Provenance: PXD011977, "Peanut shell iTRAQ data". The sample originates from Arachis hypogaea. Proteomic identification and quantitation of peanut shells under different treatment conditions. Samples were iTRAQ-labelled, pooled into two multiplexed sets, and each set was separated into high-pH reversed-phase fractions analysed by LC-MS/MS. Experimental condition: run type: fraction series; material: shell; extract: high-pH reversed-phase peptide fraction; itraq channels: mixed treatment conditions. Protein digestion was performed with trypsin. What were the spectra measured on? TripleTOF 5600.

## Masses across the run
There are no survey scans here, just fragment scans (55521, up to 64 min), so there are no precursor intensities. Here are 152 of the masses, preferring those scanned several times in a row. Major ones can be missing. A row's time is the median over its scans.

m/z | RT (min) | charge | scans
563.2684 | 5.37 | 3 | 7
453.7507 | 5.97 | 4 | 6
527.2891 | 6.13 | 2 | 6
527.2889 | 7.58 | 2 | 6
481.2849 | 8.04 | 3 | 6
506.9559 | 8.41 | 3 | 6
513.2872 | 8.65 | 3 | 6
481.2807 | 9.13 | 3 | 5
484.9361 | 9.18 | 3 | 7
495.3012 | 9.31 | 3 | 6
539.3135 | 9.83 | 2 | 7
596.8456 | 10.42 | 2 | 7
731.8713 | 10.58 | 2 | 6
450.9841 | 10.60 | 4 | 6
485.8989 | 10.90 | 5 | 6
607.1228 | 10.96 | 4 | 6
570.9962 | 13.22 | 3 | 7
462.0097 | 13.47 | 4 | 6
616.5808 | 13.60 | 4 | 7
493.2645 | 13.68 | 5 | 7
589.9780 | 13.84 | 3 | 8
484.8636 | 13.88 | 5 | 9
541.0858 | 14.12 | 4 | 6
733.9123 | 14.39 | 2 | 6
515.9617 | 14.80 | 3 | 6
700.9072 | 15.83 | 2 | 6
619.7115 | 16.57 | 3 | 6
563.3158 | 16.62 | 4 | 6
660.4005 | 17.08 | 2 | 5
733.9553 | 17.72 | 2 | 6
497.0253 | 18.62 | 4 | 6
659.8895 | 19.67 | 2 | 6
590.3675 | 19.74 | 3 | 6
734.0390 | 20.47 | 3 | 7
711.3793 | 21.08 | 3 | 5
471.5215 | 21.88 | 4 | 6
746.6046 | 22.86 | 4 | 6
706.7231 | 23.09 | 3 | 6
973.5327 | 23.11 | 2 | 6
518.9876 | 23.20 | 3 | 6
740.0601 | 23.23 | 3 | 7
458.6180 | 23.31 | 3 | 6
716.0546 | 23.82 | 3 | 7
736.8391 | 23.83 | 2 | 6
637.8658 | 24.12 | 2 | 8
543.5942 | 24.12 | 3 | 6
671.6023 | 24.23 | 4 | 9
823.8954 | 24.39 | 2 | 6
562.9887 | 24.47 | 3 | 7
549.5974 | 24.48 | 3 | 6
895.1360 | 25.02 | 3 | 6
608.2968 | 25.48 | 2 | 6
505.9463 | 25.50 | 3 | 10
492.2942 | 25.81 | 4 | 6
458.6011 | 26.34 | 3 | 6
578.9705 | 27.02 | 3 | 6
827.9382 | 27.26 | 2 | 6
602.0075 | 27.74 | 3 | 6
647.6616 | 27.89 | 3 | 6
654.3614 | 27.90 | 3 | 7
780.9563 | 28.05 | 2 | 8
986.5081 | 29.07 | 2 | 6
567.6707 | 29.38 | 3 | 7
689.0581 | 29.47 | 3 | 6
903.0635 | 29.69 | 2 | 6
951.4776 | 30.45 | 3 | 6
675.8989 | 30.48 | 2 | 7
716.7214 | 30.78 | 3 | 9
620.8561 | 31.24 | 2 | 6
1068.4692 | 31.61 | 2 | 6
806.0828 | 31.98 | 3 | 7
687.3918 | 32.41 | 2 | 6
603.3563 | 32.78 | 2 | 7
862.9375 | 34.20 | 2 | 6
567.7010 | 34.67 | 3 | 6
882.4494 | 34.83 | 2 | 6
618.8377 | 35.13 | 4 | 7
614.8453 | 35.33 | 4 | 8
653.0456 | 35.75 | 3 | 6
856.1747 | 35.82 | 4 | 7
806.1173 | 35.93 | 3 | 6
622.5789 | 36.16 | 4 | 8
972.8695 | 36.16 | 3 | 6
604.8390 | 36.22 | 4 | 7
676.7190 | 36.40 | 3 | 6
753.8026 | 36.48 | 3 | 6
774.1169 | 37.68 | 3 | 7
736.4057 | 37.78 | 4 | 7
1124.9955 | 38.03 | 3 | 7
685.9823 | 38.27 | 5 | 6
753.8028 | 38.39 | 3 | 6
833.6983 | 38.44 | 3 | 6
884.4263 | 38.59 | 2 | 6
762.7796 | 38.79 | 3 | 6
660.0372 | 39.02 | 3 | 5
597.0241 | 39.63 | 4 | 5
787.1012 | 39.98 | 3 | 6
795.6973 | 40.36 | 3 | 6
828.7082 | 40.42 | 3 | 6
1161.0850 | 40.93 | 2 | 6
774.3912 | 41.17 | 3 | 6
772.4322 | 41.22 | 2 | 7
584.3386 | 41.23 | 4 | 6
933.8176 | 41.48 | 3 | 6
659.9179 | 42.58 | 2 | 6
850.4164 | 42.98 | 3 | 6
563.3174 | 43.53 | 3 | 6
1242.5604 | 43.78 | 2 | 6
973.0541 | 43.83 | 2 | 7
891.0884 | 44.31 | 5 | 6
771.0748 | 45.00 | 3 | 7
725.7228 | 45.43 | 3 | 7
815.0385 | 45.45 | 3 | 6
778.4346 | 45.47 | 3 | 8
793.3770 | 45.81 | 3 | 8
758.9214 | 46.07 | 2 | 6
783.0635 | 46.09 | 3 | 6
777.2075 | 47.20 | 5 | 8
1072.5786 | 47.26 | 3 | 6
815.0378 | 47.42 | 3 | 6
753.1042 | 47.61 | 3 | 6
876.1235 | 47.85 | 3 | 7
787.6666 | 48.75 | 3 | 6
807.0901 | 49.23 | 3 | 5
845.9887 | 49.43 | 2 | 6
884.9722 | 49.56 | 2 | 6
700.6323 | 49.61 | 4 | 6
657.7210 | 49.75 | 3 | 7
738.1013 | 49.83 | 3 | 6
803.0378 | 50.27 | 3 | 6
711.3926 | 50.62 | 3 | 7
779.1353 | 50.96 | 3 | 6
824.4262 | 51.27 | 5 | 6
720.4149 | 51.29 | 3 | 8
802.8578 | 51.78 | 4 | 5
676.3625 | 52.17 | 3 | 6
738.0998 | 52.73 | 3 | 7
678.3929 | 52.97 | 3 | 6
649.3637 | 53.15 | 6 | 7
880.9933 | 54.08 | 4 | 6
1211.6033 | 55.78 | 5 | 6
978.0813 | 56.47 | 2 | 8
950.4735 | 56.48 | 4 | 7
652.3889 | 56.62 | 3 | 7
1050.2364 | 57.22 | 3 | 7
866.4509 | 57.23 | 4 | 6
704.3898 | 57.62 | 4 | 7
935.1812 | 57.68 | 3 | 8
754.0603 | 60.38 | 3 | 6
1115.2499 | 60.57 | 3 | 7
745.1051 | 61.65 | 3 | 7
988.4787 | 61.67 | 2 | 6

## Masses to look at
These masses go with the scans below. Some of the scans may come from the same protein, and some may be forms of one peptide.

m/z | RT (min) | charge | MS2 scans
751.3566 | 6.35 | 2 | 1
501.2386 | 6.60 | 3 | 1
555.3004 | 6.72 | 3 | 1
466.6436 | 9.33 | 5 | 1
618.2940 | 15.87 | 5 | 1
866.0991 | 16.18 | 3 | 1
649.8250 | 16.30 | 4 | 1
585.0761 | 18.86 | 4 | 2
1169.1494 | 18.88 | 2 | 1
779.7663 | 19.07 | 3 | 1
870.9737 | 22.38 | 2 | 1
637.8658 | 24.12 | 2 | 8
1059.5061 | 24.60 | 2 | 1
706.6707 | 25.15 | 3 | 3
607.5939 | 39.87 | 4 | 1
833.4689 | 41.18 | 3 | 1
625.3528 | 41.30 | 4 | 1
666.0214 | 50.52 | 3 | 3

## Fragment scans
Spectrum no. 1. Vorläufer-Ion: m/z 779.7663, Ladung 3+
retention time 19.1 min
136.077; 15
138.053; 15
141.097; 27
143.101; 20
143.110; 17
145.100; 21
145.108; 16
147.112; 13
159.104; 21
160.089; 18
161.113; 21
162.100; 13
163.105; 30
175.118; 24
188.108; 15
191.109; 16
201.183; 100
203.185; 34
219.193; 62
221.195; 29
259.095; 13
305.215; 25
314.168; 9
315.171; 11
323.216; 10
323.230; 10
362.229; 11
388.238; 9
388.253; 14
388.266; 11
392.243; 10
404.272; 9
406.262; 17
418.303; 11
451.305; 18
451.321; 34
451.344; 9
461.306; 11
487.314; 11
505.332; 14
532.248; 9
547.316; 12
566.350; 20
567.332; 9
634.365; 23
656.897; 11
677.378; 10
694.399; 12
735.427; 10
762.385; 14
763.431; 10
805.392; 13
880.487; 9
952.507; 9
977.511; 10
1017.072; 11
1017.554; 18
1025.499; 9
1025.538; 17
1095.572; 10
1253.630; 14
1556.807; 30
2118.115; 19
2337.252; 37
Proposed peptide: (itraq8)-TVEEFDK(itraq8)WQDK(itraq8)
P(correct): 0.90
Protein: Protein SIEVE ELEMENT OCCLUSION B (Ahy_B09g097957, A0A444XQB3)
Marked peaks:
ion	m/z
y1	451.321
tag ion	305.215
b3	634.365
y2	566.350
b1	406.262
b2	505.332
y3	694.399
b2-H2O	487.314
y5^2	656.897
y3-NH3	677.378
y4	880.487
b6	1025.499

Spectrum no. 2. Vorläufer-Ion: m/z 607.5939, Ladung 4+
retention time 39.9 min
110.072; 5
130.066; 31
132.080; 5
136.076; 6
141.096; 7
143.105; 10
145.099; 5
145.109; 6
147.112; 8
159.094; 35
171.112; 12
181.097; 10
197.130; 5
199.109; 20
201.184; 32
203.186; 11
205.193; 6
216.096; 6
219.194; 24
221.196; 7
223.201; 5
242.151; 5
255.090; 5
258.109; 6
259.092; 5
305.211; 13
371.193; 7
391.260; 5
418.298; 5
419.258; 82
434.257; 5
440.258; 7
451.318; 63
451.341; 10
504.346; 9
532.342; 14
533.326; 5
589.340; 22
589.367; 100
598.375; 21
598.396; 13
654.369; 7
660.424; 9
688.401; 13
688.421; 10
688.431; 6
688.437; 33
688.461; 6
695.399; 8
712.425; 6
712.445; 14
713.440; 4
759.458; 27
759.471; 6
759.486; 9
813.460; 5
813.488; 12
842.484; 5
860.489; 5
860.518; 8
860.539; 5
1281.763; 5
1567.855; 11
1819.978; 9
Proposed peptide: (itraq8)-NIGVATPTLQEWTNFK(itraq8)
P(correct): 0.99
Protein: Putative inactive nicotinamidase (DS421_19g639240, A0A6B9V602)
Marked peaks:
ion	m/z
b3	589.367
b1	419.258
y1	451.318
imm W	159.094
int. TP	199.109
b2	532.342
y2	598.396
int. IG	171.112
y4	813.488
y10	1567.855
int. TP-H2O	181.097
a2	504.346
y3-NH3	695.399
b6	860.518
int. LQE	371.193
int. QE	258.109
y3	712.425
b4	688.431
b5	759.471
int. LQ	242.151
a1	391.260
b10-H2O	1281.763

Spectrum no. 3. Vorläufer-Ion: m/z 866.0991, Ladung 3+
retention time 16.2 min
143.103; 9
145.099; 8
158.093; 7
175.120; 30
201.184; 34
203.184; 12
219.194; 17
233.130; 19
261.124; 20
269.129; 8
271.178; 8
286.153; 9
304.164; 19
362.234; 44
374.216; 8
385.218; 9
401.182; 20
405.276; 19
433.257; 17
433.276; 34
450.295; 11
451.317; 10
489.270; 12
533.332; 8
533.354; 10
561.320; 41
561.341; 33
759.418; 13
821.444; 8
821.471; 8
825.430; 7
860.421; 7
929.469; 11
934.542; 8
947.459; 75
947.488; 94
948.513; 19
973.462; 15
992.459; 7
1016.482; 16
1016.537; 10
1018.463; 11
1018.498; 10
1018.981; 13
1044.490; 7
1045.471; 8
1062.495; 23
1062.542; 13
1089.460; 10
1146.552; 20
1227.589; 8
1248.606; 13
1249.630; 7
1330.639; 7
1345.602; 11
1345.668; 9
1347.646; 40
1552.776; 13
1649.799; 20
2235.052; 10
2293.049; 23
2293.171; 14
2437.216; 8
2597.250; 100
Proposed peptide: (itraq8)-GAQPYIAEDERN(deam)GMGNVSNLR
P(correct): 0.99
Protein: AP-4 complex subunit epsilon (Ahy_Scaffold1g107287, A0A444WV44)
Marked peaks:
ion	m/z
y9	947.459
b1	362.234
b3	561.320
y12	1347.646
b2	433.276
y1	175.120
y10	1062.495
b12	1649.799
a2	405.276
y7	759.418
y4	489.270
y18^2	1018.463
y9-H2O	929.469
y20	2235.052
y3-NH3	385.218
a3	533.332
b6	934.542
y2-NH3	271.178
b5	821.444
y10-NH3	1045.471
y10-H2O	1044.490
y1-NH3	158.093
y12-NH3	1330.639
b9	1249.630
precursor-NH3^3	860.421

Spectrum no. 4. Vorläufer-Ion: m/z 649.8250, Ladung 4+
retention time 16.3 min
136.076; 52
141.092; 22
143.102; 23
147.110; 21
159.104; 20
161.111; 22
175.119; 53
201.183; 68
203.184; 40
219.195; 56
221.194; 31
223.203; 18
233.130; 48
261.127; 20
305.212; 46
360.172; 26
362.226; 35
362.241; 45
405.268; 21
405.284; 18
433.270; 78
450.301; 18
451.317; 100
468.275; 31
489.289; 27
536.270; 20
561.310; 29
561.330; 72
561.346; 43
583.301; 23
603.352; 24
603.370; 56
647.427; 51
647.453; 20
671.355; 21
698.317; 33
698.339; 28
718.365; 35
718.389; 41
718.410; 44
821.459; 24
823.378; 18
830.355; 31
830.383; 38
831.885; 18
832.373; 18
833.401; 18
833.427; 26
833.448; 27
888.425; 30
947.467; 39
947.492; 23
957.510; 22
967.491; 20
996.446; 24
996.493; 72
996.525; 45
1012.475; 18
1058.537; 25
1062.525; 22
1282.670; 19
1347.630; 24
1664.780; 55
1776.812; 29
Same neutral mass as scan 3, in a different charge state and at about the same time. Shared peaks include that scan's b2, b3, b5, y1, y9 and y12.
Proposed peptide: (itraq8)-GAQPYIAEDERN(deam)GMGNVSNLR
P(correct): 0.80
Protein: AP-4 complex subunit epsilon (Ahy_Scaffold1g107287, A0A444WV44), if the peptide is right
Marked peaks:
ion	m/z
b2	433.270
b3	561.330
y1	175.119
imm Y	136.076
tag ion	305.212
y9	947.467
y16^2	888.425
b16-NH3^2	996.446
y12	1347.630
b5	821.459
y15^2	831.885
y15-NH3^2	823.378
a2	405.284

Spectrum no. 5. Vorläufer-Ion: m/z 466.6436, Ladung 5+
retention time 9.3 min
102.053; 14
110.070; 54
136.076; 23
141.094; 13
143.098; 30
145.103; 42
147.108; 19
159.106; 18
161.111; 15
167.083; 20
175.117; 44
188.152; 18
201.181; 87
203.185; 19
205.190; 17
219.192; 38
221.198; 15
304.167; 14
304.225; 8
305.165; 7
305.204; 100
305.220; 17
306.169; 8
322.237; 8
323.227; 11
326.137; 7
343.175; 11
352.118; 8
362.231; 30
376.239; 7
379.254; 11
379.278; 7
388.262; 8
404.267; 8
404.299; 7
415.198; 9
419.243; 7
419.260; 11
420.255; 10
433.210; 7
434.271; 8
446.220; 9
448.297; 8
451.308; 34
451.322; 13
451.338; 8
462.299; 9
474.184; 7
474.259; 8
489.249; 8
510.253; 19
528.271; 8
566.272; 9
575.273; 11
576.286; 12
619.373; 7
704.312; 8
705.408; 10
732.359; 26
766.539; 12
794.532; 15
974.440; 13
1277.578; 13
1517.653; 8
Proposed peptide: (itraq8)-GK(itraq8)EEEEMRGEIEER
P(correct): 0.99
Protein: Histone-binding protein RBBP4-like N-terminal domain-containing protein (Ahy_A03g010403, A0A445DM15)
Marked peaks:
ion	m/z
y1	175.117
b1	362.231
y6	732.359
y8^2	510.253
b2	794.532
y2	304.167
y10	1277.578
a2	766.539
y3-H2O	415.198
b3^2	462.299
y12-H2O	1517.653
y4-H2O	528.271
y3	433.210

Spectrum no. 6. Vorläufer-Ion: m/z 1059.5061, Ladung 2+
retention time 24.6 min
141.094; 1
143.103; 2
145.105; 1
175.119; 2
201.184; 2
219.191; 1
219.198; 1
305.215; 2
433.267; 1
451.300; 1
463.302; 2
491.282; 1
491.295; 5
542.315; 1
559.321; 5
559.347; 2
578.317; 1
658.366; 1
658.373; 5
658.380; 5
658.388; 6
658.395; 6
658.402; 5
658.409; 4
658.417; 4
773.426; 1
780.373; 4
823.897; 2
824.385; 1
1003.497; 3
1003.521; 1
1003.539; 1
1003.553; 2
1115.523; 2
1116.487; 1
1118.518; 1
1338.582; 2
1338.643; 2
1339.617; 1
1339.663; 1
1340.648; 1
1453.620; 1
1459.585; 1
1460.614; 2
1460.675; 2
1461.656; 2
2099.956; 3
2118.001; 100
Proposed peptide: (itraq8)-WSSN(deam)GYDTEDVPSLSR
P(correct): 0.85
Protein: Protein SIEVE ELEMENT OCCLUSION B (Ahy_B09g097957, A0A444XQB3)
Marked peaks:
ion	m/z
precursor	2118.001
y6	658.388
b1	491.295
y5	559.321
b4	780.373
y9	1003.497
b10	1460.614
y1	175.119
tag ion	305.215
y12	1338.643
a1	463.302
y7	773.426
b2	578.317
y10	1118.518
y13	1453.620

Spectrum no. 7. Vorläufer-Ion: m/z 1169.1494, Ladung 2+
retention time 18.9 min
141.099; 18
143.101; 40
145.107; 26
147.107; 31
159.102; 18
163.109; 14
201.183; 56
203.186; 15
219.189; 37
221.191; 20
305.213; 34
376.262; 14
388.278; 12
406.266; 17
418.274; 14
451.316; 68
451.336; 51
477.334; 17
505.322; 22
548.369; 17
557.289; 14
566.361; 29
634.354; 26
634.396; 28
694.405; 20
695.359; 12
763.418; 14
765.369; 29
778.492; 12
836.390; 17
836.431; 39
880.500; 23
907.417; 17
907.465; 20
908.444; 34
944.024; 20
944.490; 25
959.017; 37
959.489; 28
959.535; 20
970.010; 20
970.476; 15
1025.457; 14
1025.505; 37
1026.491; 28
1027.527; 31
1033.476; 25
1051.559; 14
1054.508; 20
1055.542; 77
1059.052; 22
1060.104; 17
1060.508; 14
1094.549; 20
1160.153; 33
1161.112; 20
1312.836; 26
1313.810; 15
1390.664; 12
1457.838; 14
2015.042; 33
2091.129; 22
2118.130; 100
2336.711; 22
Same neutral mass as scan 1, at another charge and at about the same time. Shared peaks include scan 1's b1, b2, b6, y1, y3 and y4.
Proposed peptide: (itraq8)-TVEEFDK(itraq8)WQDK(itraq8)
P(correct): 0.99
Protein: Protein SIEVE ELEMENT OCCLUSION B (Ahy_B09g097957, A0A444XQB3)
Marked peaks:
ion	m/z
y1	451.316
b6	1025.505
tag ion	305.213
precursor-H2O^2	1160.153
y4	880.500
b2	505.322
y3	694.405
b1	406.266
a2	477.334
b4	763.418
b7	1457.838

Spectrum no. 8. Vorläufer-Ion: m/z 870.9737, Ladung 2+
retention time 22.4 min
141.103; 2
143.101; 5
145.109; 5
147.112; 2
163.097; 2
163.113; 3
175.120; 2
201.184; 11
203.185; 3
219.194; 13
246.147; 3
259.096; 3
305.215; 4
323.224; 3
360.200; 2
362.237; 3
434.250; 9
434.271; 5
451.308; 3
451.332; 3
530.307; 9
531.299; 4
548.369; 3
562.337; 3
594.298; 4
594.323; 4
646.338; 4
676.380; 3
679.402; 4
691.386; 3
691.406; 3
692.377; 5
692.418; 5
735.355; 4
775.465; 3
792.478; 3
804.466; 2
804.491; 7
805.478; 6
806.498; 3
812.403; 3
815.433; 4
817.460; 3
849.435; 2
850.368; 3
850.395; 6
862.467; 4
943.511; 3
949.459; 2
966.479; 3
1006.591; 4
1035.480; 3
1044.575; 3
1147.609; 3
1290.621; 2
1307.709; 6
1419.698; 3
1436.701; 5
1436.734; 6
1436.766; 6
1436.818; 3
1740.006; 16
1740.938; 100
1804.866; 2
Proposed peptide: (itraq8)-EWDDVLNNK(itraq8)
P(correct): 0.90
Protein: Protein SIEVE ELEMENT OCCLUSION B (Ahy_B09g097957, A0A444XQB3)
Marked peaks:
ion	m/z
precursor	1740.938
b1	434.250
y8	1307.709
b4	850.395
b3	735.355
precursor-NH3^2	862.467
y6	1006.591
y3	679.402
y4	792.478
y4-NH3	775.465
b8	1290.621
b5	949.459

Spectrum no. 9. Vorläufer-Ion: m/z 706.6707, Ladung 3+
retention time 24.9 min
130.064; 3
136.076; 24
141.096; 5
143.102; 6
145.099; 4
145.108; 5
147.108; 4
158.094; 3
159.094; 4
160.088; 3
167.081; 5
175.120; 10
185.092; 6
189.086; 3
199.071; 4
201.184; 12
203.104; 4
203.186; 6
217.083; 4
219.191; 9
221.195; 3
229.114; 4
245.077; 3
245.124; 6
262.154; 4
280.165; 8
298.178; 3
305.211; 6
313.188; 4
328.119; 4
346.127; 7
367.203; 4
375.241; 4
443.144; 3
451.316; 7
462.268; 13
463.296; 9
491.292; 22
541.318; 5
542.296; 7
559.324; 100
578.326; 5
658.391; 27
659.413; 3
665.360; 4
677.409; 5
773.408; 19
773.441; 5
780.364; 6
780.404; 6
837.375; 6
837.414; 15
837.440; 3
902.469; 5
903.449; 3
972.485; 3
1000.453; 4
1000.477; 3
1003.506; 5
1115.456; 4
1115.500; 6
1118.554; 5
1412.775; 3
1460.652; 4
Same neutral mass as scan 6, in a different charge state and at about the same time. Shared peaks include scan 6's b1, b2, y1, y5, y6, y7 and y9.
Proposed peptide: (itraq8)-WSSN(deam)GYDTEDVPSLSR
P(correct): 0.95
Protein: Protein SIEVE ELEMENT OCCLUSION B (Ahy_B09g097957, A0A444XQB3)
Marked peaks:
ion	m/z
y5	559.324
y6	658.391
imm Y	136.076
b1	491.292
y7	773.408
b5	837.414
y4	462.268
y1	175.120
a1	463.296
y5^2	280.165
int. DTE	346.127
y5-NH3	542.296
int. PS	185.092
y2-NH3	245.124
b7	1115.500
y5-H2O	541.318
b2	578.326
int. PS-H2O	167.081
y8	902.469
y10	1118.554
y9	1003.506
int. DT-H2O	199.071
y3	375.241
int. DT	217.083
b3	665.360
imm W	159.094
y2	262.154
int. DTE-H2O	328.119
int. DT-CO	189.086
b6	1000.477
a6	972.485
y1-NH3	158.094
int. ED	245.077
int. PSL	298.178

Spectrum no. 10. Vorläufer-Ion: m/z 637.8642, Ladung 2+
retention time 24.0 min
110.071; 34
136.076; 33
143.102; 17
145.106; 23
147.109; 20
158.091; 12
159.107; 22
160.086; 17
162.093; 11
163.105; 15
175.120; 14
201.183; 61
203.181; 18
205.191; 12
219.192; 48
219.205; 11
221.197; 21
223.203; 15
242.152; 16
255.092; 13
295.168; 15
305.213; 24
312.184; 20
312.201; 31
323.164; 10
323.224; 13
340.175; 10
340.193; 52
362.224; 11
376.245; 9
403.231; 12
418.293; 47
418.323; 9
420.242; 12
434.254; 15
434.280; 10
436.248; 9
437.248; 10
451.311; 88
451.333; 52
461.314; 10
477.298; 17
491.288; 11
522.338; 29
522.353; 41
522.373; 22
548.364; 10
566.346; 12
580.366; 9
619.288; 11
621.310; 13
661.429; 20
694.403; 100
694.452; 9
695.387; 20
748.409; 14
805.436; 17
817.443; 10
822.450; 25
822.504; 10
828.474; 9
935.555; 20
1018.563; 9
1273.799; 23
Proposed peptide: no confident match

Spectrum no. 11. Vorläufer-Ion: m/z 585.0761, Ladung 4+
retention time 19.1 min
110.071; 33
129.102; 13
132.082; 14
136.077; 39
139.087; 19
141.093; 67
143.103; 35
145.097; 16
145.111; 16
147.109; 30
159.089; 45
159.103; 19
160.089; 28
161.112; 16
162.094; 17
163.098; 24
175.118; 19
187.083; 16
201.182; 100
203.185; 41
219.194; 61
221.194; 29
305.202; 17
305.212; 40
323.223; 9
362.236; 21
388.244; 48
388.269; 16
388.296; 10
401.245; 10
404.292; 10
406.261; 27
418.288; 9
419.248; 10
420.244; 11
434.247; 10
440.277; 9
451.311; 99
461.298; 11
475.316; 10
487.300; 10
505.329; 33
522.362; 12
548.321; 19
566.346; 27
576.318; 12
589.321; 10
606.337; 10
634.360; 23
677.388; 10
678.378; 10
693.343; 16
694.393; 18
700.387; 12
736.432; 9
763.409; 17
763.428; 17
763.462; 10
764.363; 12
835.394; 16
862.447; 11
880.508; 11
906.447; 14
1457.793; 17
The same neutral mass as scan 1, in a different charge state and at about the same time. The peaks in common include that scan's b1, b2, b3, y1, y2 and y3.
Proposed peptide: (itraq8)-TVEEFDK(itraq8)WQDK(itraq8)
P(correct): 0.99
Protein: Protein SIEVE ELEMENT OCCLUSION B (Ahy_B09g097957, A0A444XQB3)
Marked peaks:
ion	m/z
y1	451.311
imm W	159.089
tag ion	305.212
b2	505.329
b1	406.261
y2	566.346
b3	634.360
y2-H2O	548.321
y3	694.393
b4	763.409
b7	1457.793
y3-NH3	677.388

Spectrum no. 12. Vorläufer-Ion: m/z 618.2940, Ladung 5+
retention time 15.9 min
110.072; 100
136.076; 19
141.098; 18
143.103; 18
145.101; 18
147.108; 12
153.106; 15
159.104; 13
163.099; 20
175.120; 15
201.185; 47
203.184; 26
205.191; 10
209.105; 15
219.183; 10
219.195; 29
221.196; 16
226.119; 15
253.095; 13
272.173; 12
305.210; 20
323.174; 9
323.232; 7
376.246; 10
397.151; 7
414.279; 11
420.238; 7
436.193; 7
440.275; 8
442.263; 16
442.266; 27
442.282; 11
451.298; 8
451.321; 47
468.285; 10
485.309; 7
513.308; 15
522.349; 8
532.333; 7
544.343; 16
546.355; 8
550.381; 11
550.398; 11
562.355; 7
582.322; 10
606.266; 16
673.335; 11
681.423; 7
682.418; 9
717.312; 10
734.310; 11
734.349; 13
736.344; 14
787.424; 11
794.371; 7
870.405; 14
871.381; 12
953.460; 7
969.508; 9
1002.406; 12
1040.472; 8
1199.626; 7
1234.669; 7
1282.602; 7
Proposed peptide: (itraq8)-HAC(cam)PQAFTFAHDTPSLMHQC(cam)SSPR
P(correct): 0.90
Protein: a variant or close relative of Osmotin-like protein (Ahy_B03g068399, A0A445A9V2)
Marked peaks:
ion	m/z
imm H	110.072
b1	442.266
tag ion	305.210
y5	606.266
b2	513.308
y1	175.120
y2	272.173
y7	871.381
y8	1002.406
a1	414.279
b3	673.335
y6-NH3	717.312
y7^2	436.193
a2	485.309

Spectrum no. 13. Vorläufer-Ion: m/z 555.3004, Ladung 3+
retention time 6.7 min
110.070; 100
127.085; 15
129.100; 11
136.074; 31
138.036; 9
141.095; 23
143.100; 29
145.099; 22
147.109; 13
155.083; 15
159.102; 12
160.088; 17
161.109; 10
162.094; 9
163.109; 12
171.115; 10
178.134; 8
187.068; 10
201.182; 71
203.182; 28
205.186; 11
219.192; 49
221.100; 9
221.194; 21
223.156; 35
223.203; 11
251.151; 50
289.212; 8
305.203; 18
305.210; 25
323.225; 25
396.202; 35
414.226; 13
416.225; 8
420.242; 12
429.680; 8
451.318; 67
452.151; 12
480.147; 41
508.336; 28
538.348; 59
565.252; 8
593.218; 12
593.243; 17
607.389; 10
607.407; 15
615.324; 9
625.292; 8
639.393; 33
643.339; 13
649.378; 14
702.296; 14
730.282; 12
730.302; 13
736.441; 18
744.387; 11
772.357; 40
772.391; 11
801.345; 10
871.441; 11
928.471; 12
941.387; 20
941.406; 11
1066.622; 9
Proposed peptide: HLYATGEVGPTSK(itraq8)
P(correct): 0.99
Protein: Putative inactive nicotinamidase (DS421_19g639240, A0A6B9V602)
Marked peaks:
ion	m/z
imm H	110.070
y1	451.318
y2	538.348
b2	251.151
b7	772.357
b3-H2O	396.202
a2	223.156
y3	639.393
imm Y	136.074
tag ion	305.210
y4	736.441
b9	928.471
b8	871.441

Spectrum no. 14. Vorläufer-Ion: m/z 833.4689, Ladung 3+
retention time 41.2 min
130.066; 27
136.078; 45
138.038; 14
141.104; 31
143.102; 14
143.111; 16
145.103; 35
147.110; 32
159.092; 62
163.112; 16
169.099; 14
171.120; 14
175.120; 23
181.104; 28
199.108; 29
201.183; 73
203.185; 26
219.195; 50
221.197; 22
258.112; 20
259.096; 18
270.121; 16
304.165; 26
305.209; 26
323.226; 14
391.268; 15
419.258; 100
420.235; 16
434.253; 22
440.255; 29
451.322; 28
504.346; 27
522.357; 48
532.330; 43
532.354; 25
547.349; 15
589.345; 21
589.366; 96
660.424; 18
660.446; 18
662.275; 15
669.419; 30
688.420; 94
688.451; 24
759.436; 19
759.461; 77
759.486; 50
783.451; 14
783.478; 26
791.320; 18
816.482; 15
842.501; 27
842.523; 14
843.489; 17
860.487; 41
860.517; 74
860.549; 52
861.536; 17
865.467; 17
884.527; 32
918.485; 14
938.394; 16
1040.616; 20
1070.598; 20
Relative to scan 2, this peptide measures about 71.04 Da heavier. Recurring here: that scan's b1, b2, b3, b4, b5 and b6. Shifted by that mass: scan 2's y1 to 522.357 (y2 here), y2 to 669.419 (y3 here), y3 to 783.478 (y4 here), y4 to 884.527 (y5 here).
Proposed peptide: (itraq8)-NIGVATPTLQEWTNFK(itraq8)A
P(correct): 0.99
Protein: Putative inactive nicotinamidase (DS421_19g639240, A0A6B9V602)
Marked peaks:
ion	m/z
b1	419.258
b3	589.366
b4	688.420
b5	759.461
b6	860.517
imm W	159.092
y2	522.357
b2	532.330
y5	884.527
y3	669.419
int. PTLQ	440.255
int. TP	199.108
a2	504.346
b6-H2O	842.501
y4	783.478
y5-NH3^2	434.253
b8-H2O	1040.616
y6	1070.598
b6-NH3	843.489

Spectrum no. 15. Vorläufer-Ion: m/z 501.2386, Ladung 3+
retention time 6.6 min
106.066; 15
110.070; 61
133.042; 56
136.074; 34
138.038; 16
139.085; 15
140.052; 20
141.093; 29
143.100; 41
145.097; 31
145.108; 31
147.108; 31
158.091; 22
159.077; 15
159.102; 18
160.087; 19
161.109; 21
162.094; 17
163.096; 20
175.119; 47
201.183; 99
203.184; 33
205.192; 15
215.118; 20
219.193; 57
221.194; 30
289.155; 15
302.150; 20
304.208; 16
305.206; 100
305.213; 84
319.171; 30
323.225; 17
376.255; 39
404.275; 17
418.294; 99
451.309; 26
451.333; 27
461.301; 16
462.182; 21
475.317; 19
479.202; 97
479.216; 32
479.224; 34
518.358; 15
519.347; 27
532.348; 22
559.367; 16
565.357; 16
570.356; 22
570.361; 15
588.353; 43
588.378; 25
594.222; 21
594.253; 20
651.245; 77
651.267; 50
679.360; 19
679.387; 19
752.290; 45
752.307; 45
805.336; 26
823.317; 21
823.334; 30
Proposed peptide: (itraq8)-LTC(cam)ATGDC(cam)SGR
P(correct): 0.99
Protein: Osmotin-like protein (Ahy_B03g068399, A0A445A9V2)
Marked peaks:
ion	m/z
b1	418.294
y4	479.202
tag ion	305.213
y6	651.245
imm C(cam)	133.042
y1	175.119
y7	752.307
y3	319.171
y8	823.334
b2	519.347
y8-H2O	805.336
y1-NH3	158.091
y4-NH3	462.182
y5	594.222
y3-NH3	302.150
b3	679.387
y3^2	160.087

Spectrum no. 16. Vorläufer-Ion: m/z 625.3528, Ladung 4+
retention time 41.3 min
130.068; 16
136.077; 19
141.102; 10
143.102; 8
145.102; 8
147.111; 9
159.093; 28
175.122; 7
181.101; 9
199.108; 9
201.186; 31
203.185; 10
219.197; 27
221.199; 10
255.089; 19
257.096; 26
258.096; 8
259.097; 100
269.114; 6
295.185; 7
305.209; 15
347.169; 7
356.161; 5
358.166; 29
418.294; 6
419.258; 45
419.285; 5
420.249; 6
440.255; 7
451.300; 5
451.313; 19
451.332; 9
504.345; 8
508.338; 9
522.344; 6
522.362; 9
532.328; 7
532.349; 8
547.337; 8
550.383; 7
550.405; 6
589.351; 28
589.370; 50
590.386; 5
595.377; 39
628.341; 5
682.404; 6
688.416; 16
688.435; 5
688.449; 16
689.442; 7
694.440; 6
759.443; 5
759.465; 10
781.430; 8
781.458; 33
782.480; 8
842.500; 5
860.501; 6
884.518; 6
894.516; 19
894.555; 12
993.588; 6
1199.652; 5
Same neutral mass as scan 14, at another charge and at about the same time. Recurring here: that scan's b1, b3, b4, b5, b6, y2 and y5.
Proposed peptide: (itraq8)-NIGVATPTLQEWTNFK(itraq8)A
P(correct): 0.99
Protein: Putative inactive nicotinamidase (DS421_19g639240, A0A6B9V602)
Marked peaks:
ion	m/z
b3	589.370
b1	419.258
imm W	159.093
b5	759.465
y2	522.362
a2	504.345
b2	532.349
int. PTLQ	440.255
y5	884.518
b6	860.501
b4	688.435
y7	1199.652
b6-H2O	842.500

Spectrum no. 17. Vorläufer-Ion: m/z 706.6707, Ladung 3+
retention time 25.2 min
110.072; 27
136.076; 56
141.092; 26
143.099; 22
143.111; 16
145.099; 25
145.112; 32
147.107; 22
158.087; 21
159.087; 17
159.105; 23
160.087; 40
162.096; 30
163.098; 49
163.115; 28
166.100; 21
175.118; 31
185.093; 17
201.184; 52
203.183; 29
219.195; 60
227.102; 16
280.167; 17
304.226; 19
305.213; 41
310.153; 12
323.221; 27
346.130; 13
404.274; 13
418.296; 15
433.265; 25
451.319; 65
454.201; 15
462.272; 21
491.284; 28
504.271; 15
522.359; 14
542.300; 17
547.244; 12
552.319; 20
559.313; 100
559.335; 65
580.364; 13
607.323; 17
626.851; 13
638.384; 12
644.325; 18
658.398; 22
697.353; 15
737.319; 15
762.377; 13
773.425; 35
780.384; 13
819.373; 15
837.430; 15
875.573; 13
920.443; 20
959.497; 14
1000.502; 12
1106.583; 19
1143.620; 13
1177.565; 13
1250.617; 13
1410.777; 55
Same precursor as scan 9 and at about the same time. The peaks in common include that scan's b1, y1, y4, y5, y5^2, y6 and y7.
Proposed peptide: (itraq8)-WSSN(deam)GYDTEDVPSLSR
P(correct): 0.70
Protein: Protein SIEVE ELEMENT OCCLUSION B (Ahy_B09g097957, A0A444XQB3), if the peptide is right
Marked peaks:
ion	m/z
y5	559.313
imm Y	136.076
tag ion	305.213
y7	773.425
y1	175.118
b1	491.284
y6	658.398
y4	462.272
y5^2	280.167
y5-NH3	542.300
b4	780.384
b4-H2O	762.377

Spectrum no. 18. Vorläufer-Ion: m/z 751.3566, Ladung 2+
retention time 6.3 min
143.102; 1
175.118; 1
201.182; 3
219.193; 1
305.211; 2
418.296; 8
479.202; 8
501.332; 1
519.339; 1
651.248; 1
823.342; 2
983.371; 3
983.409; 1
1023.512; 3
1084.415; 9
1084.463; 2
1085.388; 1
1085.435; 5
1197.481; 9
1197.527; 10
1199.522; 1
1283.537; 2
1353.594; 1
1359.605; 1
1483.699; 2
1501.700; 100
The same neutral mass as scan 15, at another charge and at about the same time. The peaks in common include that scan's b1, b2, y1, y4, y6 and y8.
Proposed peptide: (itraq8)-LTC(cam)ATGDC(cam)SGR
P(correct): 0.99
Protein: Osmotin-like protein (Ahy_B03g068399, A0A445A9V2)
Marked peaks:
ion	m/z
precursor	1501.700
y10	1084.415
y4	479.202
b1	418.296
y9	983.371
b7	1023.512
y8	823.342
tag ion	305.211
b2	519.339
y6	651.248
b2-H2O	501.332
y1	175.118

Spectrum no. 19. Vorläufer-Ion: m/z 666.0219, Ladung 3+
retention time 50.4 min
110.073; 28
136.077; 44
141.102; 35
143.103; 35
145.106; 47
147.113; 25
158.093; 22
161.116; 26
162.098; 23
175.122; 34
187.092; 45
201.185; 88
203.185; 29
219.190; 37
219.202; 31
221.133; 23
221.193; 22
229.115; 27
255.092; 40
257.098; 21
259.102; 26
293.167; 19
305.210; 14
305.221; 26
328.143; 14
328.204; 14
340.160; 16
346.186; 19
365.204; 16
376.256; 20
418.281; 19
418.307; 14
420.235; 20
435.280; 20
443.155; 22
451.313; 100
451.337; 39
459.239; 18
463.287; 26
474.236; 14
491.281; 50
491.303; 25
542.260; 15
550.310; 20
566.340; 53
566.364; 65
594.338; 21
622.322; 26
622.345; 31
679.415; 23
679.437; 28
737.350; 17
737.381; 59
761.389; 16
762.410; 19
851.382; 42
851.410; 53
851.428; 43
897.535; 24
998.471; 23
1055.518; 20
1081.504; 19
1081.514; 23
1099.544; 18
Proposed peptide: (itraq8)-WMN(deam)NFTFALDK(itraq8)
P(correct): 0.85
Other possibilities: (itraq8)-WMNN(deam)FTFALDK(itraq8) (prob. 0.15)
Protein: Protein SIEVE ELEMENT OCCLUSION B (Ahy_B09g097957, A0A444XQB3)
Marked peaks (first sequence):
ion	m/z
y1	451.313
y2	566.340
b4	851.410
y6-NH3^2	491.281
y3	679.437
b2	622.322
y5	897.535
b5	998.471
a2	594.338
b6-H2O	1081.504
b3	737.350
tag ion	305.210

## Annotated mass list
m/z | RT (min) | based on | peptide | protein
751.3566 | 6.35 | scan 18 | (itraq8)-LTC(cam)ATGDC(cam)SGR | Osmotin-like protein (A0A445A9V2)
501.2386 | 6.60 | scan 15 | (itraq8)-LTC(cam)ATGDC(cam)SGR | Osmotin-like protein (A0A445A9V2)
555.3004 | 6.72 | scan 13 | HLYATGEVGPTSK(itraq8) | Putative inactive nicotinamidase (A0A6B9V602)
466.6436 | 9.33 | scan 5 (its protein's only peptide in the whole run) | (itraq8)-GK(itraq8)EEEEMRGEIEER | Histone-binding protein RBBP4-like N-terminal domain-containing protein (A0A445DM15) (rests on one peptide)
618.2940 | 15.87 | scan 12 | (itraq8)-HAC(cam)PQAFTFAHDTPSLMHQC(cam)SSPR | a variant or close relative of Osmotin-like protein (A0A445A9V2)
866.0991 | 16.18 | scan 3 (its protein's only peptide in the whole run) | (itraq8)-GAQPYIAEDERN(deam)GMGNVSNLR | AP-4 complex subunit epsilon (A0A444WV44) (rests on one peptide)
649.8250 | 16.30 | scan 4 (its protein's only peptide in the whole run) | (itraq8)-GAQPYIAEDERN(deam)GMGNVSNLR (uncertain) | AP-4 complex subunit epsilon (A0A444WV44), if the peptide is right (rests on one peptide)
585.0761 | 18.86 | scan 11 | (itraq8)-TVEEFDK(itraq8)WQDK(itraq8) | Protein SIEVE ELEMENT OCCLUSION B (A0A444XQB3)
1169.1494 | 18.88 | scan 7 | (itraq8)-TVEEFDK(itraq8)WQDK(itraq8) | Protein SIEVE ELEMENT OCCLUSION B (A0A444XQB3)
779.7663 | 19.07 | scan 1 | (itraq8)-TVEEFDK(itraq8)WQDK(itraq8) | Protein SIEVE ELEMENT OCCLUSION B (A0A444XQB3)
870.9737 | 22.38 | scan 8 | (itraq8)-EWDDVLNNK(itraq8) | Protein SIEVE ELEMENT OCCLUSION B (A0A444XQB3)
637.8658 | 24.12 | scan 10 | unknown | -
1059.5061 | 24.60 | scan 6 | (itraq8)-WSSN(deam)GYDTEDVPSLSR | Protein SIEVE ELEMENT OCCLUSION B (A0A444XQB3)
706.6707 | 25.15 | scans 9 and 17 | (itraq8)-WSSN(deam)GYDTEDVPSLSR | Protein SIEVE ELEMENT OCCLUSION B (A0A444XQB3)
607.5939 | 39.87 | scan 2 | (itraq8)-NIGVATPTLQEWTNFK(itraq8) | Putative inactive nicotinamidase (A0A6B9V602)
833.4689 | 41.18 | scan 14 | (itraq8)-NIGVATPTLQEWTNFK(itraq8)A | Putative inactive nicotinamidase (A0A6B9V602)
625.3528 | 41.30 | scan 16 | (itraq8)-NIGVATPTLQEWTNFK(itraq8)A | Putative inactive nicotinamidase (A0A6B9V602)
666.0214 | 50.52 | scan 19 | (itraq8)-WMN(deam)NFTFALDK(itraq8) (site uncertain) | Protein SIEVE ELEMENT OCCLUSION B (A0A444XQB3)

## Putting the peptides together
- Scans 1, 6, 7, 8, 9, 11 and 19: 4 peptides of Protein SIEVE ELEMENT OCCLUSION B (Ahy_B09g097957, A0A444XQB3). These scans cover residues 181-196, 358-366, 477-487 and 575-585 of its 656 residues. Scan 17 may belong here too.
- Scans 2, 13, 14 and 16: 3 peptides of Putative inactive nicotinamidase (DS421_19g639240, A0A6B9V602). These scans cover residues 150-162 and 257-273 of its 273 residues.
- Scans 12, 15 and 18: 2 peptides of Osmotin-like protein (Ahy_B03g068399, A0A445A9V2) or of its close relatives.